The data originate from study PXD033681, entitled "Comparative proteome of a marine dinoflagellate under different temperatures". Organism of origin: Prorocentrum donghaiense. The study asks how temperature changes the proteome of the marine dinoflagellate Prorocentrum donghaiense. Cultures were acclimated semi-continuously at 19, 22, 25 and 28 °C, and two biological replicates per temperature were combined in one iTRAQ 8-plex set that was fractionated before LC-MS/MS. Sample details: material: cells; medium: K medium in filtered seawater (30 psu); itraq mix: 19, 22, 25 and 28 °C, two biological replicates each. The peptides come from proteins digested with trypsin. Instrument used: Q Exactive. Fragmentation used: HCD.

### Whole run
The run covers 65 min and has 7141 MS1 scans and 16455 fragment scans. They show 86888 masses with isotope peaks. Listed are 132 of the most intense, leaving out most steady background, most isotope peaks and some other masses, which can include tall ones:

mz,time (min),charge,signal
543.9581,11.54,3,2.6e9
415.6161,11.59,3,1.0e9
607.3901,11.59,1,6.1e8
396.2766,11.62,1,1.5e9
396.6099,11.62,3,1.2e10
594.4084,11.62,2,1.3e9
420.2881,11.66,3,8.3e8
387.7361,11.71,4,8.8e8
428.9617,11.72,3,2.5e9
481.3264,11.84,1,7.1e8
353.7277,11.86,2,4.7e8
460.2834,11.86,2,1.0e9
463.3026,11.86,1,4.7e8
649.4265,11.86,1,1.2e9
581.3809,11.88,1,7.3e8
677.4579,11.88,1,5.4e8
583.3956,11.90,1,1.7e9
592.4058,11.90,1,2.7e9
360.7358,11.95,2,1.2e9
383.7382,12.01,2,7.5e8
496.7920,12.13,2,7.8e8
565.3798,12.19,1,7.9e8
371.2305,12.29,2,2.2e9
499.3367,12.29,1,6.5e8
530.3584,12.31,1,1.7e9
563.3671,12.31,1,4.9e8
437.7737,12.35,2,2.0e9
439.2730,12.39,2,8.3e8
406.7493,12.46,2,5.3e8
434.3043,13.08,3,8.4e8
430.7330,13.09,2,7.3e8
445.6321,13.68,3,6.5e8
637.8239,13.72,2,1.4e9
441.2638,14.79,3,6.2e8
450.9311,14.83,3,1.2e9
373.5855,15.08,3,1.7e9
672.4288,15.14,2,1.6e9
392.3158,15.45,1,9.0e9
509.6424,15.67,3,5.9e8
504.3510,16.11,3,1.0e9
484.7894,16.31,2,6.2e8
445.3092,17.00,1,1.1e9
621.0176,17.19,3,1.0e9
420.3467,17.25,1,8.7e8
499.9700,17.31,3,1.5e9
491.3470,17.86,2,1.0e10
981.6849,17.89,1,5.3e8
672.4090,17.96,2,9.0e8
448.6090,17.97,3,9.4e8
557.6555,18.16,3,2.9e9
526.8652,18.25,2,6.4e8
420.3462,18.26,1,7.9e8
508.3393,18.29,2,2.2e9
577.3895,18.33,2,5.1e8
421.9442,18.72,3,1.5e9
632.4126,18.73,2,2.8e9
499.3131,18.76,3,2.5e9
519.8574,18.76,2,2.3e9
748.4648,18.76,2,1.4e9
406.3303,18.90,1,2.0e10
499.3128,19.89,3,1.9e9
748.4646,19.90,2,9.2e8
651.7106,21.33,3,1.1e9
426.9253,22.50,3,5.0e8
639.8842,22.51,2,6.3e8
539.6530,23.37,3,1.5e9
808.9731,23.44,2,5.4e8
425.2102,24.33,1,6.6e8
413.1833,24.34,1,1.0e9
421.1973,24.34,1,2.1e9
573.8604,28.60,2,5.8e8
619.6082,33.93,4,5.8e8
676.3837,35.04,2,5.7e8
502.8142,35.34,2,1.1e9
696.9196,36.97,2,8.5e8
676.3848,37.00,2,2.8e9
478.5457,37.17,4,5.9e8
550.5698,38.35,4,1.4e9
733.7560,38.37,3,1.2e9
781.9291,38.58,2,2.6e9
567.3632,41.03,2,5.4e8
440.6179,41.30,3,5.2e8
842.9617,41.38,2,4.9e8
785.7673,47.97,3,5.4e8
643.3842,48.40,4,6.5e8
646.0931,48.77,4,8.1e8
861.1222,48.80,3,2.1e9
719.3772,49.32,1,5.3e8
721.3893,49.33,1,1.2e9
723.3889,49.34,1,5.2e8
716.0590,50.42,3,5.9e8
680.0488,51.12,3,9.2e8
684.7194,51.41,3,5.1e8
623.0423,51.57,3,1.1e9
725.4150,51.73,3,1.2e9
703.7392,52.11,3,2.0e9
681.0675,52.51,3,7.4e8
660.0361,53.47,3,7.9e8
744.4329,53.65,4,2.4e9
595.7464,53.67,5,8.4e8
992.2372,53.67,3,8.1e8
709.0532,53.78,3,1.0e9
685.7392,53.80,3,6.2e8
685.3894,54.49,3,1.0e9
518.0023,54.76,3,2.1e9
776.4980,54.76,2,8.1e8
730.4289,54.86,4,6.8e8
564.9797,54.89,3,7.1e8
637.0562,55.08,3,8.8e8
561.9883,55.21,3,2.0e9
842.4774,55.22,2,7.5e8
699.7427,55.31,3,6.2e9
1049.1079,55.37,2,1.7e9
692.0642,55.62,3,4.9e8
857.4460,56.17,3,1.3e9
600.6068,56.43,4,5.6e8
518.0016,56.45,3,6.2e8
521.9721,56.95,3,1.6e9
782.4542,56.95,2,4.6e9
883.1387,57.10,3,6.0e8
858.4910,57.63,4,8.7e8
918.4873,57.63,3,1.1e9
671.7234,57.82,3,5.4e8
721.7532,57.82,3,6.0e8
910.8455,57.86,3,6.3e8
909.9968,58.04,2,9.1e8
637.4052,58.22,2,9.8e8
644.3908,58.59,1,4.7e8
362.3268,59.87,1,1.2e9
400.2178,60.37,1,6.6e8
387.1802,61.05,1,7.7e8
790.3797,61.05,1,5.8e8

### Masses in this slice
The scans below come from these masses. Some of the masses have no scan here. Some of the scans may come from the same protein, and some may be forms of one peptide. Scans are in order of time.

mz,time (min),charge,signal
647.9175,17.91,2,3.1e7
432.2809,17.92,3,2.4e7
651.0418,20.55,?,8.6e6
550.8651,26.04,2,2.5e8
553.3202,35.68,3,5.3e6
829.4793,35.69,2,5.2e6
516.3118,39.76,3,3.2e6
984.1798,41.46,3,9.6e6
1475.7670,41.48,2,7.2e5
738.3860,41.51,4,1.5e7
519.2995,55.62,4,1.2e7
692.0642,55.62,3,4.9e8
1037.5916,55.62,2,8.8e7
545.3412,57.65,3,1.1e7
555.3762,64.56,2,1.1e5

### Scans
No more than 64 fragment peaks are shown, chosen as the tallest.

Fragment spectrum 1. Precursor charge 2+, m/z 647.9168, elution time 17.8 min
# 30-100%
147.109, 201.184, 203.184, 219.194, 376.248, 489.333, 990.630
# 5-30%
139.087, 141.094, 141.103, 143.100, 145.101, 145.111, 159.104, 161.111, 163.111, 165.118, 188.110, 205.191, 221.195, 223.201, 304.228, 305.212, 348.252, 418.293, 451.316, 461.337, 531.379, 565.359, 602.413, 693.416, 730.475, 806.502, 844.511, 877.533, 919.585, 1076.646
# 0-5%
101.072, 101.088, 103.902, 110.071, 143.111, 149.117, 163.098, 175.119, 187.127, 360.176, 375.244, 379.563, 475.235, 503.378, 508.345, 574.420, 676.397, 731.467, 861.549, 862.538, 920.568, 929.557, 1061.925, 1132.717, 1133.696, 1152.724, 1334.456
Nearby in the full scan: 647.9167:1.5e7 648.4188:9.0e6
Peak identities:
101.072 → immonium Q
305.212 → cleaved tag
348.252 → a1
376.248 → b1
451.316 → y1
461.337 → a2
489.333 → b2
508.345 → y2
565.359 → y3
574.420 → a3
602.413 → b3
676.397 → y4-NH3
693.416 → y4
730.475 → b4
806.502 → y5
844.511 → b6
919.585 → y6
Likeliest peptide: [+304.2054]-ALLQGGK[+304.2054] (prob. 0.90)
From: magnesium chelatase (PCOR1329_LOCUS71058, A0ABN9WVW0, Prorocentrum cordatum)

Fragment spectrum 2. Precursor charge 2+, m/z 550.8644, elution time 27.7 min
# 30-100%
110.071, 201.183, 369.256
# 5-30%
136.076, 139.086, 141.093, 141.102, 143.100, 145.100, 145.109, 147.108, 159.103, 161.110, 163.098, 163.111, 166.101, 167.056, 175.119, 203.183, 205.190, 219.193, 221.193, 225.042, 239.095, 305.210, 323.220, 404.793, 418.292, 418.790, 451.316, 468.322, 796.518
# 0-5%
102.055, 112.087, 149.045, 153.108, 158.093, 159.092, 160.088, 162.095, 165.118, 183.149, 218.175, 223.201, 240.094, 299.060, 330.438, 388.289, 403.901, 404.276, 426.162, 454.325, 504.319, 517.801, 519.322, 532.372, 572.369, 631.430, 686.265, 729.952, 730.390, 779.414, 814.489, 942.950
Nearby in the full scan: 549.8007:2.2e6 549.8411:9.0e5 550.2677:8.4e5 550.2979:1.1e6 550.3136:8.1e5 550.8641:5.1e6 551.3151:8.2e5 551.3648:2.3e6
Peak identities: -
Likeliest peptide: no confident match

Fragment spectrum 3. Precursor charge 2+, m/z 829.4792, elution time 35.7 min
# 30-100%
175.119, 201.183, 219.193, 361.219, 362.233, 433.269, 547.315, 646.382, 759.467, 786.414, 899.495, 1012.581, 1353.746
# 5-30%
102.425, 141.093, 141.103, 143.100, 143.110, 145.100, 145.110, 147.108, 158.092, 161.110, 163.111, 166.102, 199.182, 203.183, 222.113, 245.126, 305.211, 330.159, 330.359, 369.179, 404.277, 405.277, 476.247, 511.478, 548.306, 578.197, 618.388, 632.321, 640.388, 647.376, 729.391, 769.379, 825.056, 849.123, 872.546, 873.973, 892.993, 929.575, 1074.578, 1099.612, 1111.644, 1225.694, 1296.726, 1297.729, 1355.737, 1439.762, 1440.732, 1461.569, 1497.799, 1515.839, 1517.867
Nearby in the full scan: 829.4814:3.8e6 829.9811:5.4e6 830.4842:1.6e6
Peak identities:
158.092 → y1-NH3
175.119 → y1
245.126 → y2-NH3
305.211 → cleaved tag
361.219 → y3
362.233 → b1
369.179 → internal PGVD
405.277 → a2
433.269 → b2
476.247 → y4
547.315 → b3
618.388 → a4
646.382 → b4
729.391 → y7
759.467 → b5
769.379 → y8-NH3
786.414 → y8
872.546 → b6
899.495 → y9
929.575 → b7
1012.581 → y10
1111.644 → y11
1225.694 → y12
1296.726 → y13
1297.729 → b11
Likeliest peptide: [+304.2054]-GANVILGPGVDVSR (prob. 0.99)
From: beta-glucosidase (PCOR1329_LOCUS25956, A0ABN9S2K6, Prorocentrum cordatum)

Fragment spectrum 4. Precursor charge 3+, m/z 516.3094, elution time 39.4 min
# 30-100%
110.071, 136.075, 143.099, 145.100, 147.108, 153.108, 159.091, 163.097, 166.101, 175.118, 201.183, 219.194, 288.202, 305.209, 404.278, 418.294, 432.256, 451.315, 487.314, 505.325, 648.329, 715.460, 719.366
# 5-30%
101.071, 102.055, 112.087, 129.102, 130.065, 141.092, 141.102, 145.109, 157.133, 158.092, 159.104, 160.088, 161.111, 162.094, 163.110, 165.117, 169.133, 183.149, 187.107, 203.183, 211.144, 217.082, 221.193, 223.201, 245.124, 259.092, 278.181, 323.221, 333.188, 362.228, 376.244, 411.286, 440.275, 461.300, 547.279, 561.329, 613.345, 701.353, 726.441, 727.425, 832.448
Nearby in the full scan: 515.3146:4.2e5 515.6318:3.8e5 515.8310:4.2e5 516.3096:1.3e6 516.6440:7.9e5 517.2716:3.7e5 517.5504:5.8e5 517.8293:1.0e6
Peak identities:
112.087 → immonium R-NH3
158.092 → y1-NH3
175.118 → y1
245.124 → y2-NH3
305.209 → cleaved tag
333.188 → y3
404.278 → b1
432.256 → y4
487.314 → b2-H2O
505.325 → b2
547.279 → y5
648.329 → y6
701.353 → y7-H2O
715.460 → b4
719.366 → y7
832.448 → y8
Likeliest peptide: [+304.2054]-VTPLIATDVASR (prob. 0.99)
From: RNA helicase (PCOR1329_LOCUS66894, A0ABN9WIF5, Prorocentrum cordatum)

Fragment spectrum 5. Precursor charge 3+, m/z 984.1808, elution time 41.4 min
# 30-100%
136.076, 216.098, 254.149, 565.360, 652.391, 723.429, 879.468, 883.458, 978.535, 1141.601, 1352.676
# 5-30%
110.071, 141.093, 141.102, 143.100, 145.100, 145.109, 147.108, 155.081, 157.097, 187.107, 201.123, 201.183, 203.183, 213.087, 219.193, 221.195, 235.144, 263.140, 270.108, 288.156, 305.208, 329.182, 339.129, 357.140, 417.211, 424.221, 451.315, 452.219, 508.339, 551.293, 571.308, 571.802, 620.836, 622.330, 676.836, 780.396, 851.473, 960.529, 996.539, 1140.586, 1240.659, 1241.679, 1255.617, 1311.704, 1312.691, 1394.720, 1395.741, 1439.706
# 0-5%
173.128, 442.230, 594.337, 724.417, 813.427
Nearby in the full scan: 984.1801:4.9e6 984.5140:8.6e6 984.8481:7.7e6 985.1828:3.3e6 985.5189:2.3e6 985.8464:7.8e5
Peak identities:
110.071 → immonium H
136.076 → immonium Y
157.097 → internal VG
173.128 → internal TV-CO
187.107 → internal VS
201.123 → internal TV
213.087 → internal PD
216.098 → b2
235.144 → internal VY-CO
263.140 → internal VY
270.108 → internal PDG
288.156 → internal TVS
329.182 → b3
357.140 → internal SPDG
442.230 → y6++
451.315 → y1
508.339 → y2
565.360 → y3
571.308 → b11++
594.337 → a6
620.836 → b12++
622.330 → b6
652.391 → y4
676.836 → y11++
723.429 → y5
780.396 → b8
851.473 → a9
879.468 → b9
883.458 → y6
960.529 → b10-H2O
978.535 → b10
996.539 → y7
1140.586 → y9
1141.601 → b11
1240.659 → b12
1255.617 → y10
1311.704 → b13
1352.676 → y11
1439.706 → y12
Likeliest peptide: TNLVGHTGVVYVATVSPDGSLC[+57.0215]ASGGK[+304.2054] (prob. 0.99)
From: Guanine nucleotide-binding protein subunit beta-like protein (PCOR1329_LOCUS7488, A0ABN9Q397, Prorocentrum cordatum)

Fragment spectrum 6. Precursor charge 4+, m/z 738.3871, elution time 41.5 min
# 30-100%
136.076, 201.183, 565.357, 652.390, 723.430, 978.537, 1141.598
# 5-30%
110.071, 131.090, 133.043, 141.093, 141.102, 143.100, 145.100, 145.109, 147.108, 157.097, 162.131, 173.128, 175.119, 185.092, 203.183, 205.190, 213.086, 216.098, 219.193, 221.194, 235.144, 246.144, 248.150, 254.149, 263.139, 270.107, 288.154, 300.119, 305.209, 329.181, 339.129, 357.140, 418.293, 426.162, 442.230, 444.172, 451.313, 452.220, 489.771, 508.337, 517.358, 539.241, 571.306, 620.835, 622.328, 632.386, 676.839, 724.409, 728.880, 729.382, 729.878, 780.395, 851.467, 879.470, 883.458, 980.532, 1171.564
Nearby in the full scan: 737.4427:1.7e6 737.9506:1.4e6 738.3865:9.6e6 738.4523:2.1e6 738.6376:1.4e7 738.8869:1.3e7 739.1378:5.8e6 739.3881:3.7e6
The same neutral mass as scan 5, in a different charge state and at about the same time. Shared peaks include that scan's y1, y2, y3, y4, y5, y6, y6++ and y11++.
Peak identities:
110.071 → immonium H
133.043 → immonium C(cam)
136.076 → immonium Y
157.097 → internal VG
185.092 → internal SP
213.086 → internal PD
216.098 → b2
235.144 → internal VY-CO
263.139 → internal VY
270.107 → internal PDG
288.154 → internal TVS
300.119 → internal SPD
305.209 → cleaved tag
329.181 → b3
357.140 → internal SPDG
442.230 → y6++
451.313 → y1
489.771 → b10++
508.337 → y2
565.357 → y3
571.306 → b11++
620.835 → b12++
622.328 → b6
652.390 → y4
676.839 → y11++
723.430 → y5
780.395 → b8
851.467 → a9
879.470 → b9
883.458 → y6
978.537 → b10
1141.598 → b11
Likeliest peptide: TNLVGHTGVVYVATVSPDGSLC[+57.0215]ASGGK[+304.2054] (prob. 0.99)
From: Guanine nucleotide-binding protein subunit beta-like protein (PCOR1329_LOCUS7488, A0ABN9Q397, Prorocentrum cordatum)

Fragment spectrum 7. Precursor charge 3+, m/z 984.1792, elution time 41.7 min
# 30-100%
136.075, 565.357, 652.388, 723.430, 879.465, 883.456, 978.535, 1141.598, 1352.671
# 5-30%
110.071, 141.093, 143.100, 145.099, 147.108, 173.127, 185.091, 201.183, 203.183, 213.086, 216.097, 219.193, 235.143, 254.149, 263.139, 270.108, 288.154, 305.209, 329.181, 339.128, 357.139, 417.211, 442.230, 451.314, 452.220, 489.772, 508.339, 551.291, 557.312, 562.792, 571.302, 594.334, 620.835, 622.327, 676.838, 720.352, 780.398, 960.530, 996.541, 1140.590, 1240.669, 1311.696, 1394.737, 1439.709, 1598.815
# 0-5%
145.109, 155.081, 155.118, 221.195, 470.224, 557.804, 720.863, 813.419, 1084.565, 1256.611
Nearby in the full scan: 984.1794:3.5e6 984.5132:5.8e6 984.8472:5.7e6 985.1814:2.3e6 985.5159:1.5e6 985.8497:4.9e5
The same neutral mass as scan 6, in a different charge state and at about the same time. Shared peaks include scan 6's y1, y2, y3, y4, y5, y6, y6++ and y11++.
Peak identities:
110.071 → immonium H
136.075 → immonium Y
185.091 → internal SP
213.086 → internal PD
216.097 → b2
235.143 → internal VY-CO
263.139 → internal VY
270.108 → internal PDG
288.154 → internal TVS
305.209 → cleaved tag
329.181 → b3
357.139 → internal SPDG
442.230 → y6++
451.314 → y1
470.224 → internal PDGSL
489.772 → b10++
508.339 → y2
562.792 → b11-NH3++
565.357 → y3
571.302 → b11++
594.334 → a6
620.835 → b12++
622.327 → b6
652.388 → y4
676.838 → y11++
720.352 → y12++
723.430 → y5
780.398 → b8
879.465 → b9
883.456 → y6
960.530 → b10-H2O
978.535 → b10
996.541 → y7
1140.590 → y9
1141.598 → b11
1240.669 → b12
1311.696 → b13
1352.671 → y11
1394.737 → b14-H2O
1439.709 → y12
Likeliest peptide: TNLVGHTGVVYVATVSPDGSLC[+57.0215]ASGGK[+304.2054] (prob. 0.99)
From: Guanine nucleotide-binding protein subunit beta-like protein (PCOR1329_LOCUS7488, A0ABN9Q397, Prorocentrum cordatum)

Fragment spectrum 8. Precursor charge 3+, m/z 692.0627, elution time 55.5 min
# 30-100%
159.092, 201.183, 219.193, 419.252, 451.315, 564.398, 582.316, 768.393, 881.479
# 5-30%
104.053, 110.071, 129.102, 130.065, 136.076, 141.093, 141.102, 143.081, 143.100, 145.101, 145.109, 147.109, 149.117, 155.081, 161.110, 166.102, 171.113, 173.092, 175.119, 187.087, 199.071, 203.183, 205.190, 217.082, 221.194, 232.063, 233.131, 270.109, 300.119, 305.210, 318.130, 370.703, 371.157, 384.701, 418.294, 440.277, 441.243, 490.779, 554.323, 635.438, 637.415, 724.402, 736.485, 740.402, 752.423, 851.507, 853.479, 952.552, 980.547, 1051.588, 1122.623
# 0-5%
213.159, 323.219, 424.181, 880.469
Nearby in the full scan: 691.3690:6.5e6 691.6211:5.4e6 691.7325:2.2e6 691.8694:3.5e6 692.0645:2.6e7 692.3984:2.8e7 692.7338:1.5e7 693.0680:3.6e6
Peak identities:
136.076 → immonium Y
143.081 → internal AA
155.081 → internal AT-H2O
159.092 → immonium W
171.113 → internal VA
173.092 → internal AT
199.071 → internal TD-H2O
213.159 → internal LV
217.082 → internal TD
300.119 → internal TDT-H2O
305.210 → cleaved tag
318.130 → internal TDT
419.252 → b1
451.315 → y1
554.323 → a2
564.398 → y2
582.316 → b2
635.438 → y3
736.485 → y4
740.402 → a3
768.393 → b3
851.507 → y5
853.479 → a4
881.479 → b4
952.552 → y6
980.547 → b5
1051.588 → b6
1122.623 → b7
Likeliest peptide: [+304.2054]-NYWLVAATDTAIK[+304.2054] (prob. 0.99)
From: Guanine nucleotide-binding protein subunit beta-like protein (PCOR1329_LOCUS7488, A0ABN9Q397, Prorocentrum cordatum)

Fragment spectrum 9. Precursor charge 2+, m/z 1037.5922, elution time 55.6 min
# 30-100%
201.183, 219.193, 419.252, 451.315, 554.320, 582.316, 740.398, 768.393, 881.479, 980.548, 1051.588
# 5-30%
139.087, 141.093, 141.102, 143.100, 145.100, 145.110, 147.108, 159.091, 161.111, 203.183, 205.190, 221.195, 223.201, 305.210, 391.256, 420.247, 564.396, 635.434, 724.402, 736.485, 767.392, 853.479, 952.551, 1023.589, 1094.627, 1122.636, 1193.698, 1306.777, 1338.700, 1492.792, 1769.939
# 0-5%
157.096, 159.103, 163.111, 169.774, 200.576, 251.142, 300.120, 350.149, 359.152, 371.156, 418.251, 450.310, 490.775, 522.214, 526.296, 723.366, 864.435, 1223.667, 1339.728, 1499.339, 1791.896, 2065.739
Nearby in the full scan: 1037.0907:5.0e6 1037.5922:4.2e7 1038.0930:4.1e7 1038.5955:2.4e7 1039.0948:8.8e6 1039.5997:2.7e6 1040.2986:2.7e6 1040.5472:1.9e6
The same neutral mass as scan 8, at another charge and at about the same time. The peaks in common include scan 8's b5, b6, b7, y1, y2, y3, y4 and y6.
Peak identities:
159.091 → immonium W
305.210 → cleaved tag
350.149 → internal YW
359.152 → internal AATD
391.256 → a1
419.252 → b1
451.315 → y1
554.320 → a2
564.396 → y2
582.316 → b2
635.434 → y3
736.485 → y4
740.398 → a3
768.393 → b3
853.479 → a4
864.435 → b4-NH3
881.479 → b4
952.551 → y6
980.548 → b5
1023.589 → y7
1051.588 → b6
1094.627 → y8
1122.636 → b7
1193.698 → y9
1223.667 → b8
1306.777 → y10
1338.700 → b9
1492.792 → b11-H2O
Likeliest peptide: [+304.2054]-NYWLVAATDTAIK[+304.2054] (prob. 0.99)
From: Guanine nucleotide-binding protein subunit beta-like protein (PCOR1329_LOCUS7488, A0ABN9Q397, Prorocentrum cordatum)

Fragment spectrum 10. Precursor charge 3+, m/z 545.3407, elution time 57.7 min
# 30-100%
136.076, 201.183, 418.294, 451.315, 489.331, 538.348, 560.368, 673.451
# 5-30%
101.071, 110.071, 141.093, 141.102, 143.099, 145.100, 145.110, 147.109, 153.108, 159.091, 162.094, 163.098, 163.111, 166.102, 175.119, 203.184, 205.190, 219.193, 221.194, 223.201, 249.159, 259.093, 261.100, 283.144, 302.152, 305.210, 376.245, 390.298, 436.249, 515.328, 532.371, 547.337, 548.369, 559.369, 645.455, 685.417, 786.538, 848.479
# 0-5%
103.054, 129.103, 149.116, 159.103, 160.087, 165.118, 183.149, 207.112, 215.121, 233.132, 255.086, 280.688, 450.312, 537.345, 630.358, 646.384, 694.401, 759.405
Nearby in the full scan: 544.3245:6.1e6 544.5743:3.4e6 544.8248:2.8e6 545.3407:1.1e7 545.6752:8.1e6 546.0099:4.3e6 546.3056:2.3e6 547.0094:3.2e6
Peak identities:
136.076 → immonium Y
305.210 → cleaved tag
390.298 → a1
418.294 → b1
451.315 → y1
489.331 → b2
532.371 → a3
538.348 → y2
560.368 → b3
645.455 → a4
673.451 → b4
685.417 → y3
786.538 → b5
848.479 → y4
Likeliest peptide: [+304.2054]-IAAILYFSK[+304.2054] (prob. 0.99)
From: Uncharacterized protein (PCOR1329_LOCUS31797, A0ABN9SR03, Prorocentrum cordatum)

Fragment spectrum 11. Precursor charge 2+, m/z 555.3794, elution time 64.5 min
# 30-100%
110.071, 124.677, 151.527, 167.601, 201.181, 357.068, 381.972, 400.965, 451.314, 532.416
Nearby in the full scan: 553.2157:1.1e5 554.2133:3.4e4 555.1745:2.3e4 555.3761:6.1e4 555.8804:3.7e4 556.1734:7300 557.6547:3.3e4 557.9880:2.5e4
Peak identities: -
Likeliest peptide: unknown

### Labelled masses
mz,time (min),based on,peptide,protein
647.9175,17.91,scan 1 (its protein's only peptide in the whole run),[+304.2054]-ALLQGGK[+304.2054],magnesium chelatase (A0ABN9WVW0) (rests on one peptide)
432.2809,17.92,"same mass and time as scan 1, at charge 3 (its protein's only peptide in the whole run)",[+304.2054]-ALLQGGK[+304.2054],magnesium chelatase (A0ABN9WVW0) (rests on one peptide)
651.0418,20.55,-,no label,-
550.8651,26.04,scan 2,no label,-
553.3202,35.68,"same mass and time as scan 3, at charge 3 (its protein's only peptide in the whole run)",[+304.2054]-GANVILGPGVDVSR,beta-glucosidase (A0ABN9S2K6) (rests on one peptide)
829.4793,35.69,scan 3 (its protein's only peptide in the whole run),[+304.2054]-GANVILGPGVDVSR,beta-glucosidase (A0ABN9S2K6) (rests on one peptide)
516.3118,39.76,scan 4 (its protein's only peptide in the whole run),[+304.2054]-VTPLIATDVASR,RNA helicase (A0ABN9WIF5) (rests on one peptide)
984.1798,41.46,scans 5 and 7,TNLVGHTGVVYVATVSPDGSLC[+57.0215]ASGGK[+304.2054],Guanine nucleotide-binding protein subunit beta-like protein (A0ABN9Q397)
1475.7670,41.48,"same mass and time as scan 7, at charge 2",TNLVGHTGVVYVATVSPDGSLC[+57.0215]ASGGK[+304.2054],Guanine nucleotide-binding protein subunit beta-like protein (A0ABN9Q397)
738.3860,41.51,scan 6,TNLVGHTGVVYVATVSPDGSLC[+57.0215]ASGGK[+304.2054],Guanine nucleotide-binding protein subunit beta-like protein (A0ABN9Q397)
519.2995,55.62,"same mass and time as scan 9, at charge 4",[+304.2054]-NYWLVAATDTAIK[+304.2054],Guanine nucleotide-binding protein subunit beta-like protein (A0ABN9Q397)
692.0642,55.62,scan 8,[+304.2054]-NYWLVAATDTAIK[+304.2054],Guanine nucleotide-binding protein subunit beta-like protein (A0ABN9Q397)
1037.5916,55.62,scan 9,[+304.2054]-NYWLVAATDTAIK[+304.2054],Guanine nucleotide-binding protein subunit beta-like protein (A0ABN9Q397)
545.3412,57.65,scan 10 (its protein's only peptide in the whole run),[+304.2054]-IAAILYFSK[+304.2054],Uncharacterized protein (A0ABN9SR03) (rests on one peptide)
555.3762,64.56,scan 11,no label,-

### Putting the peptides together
- Scans 5, 6, 7, 8 and 9: 2 peptides of Guanine nucleotide-binding protein subunit beta-like protein (PCOR1329_LOCUS7488, A0ABN9Q397, Prorocentrum cordatum). These scans cover residues 213-239 and 272-284 of its 339 residues.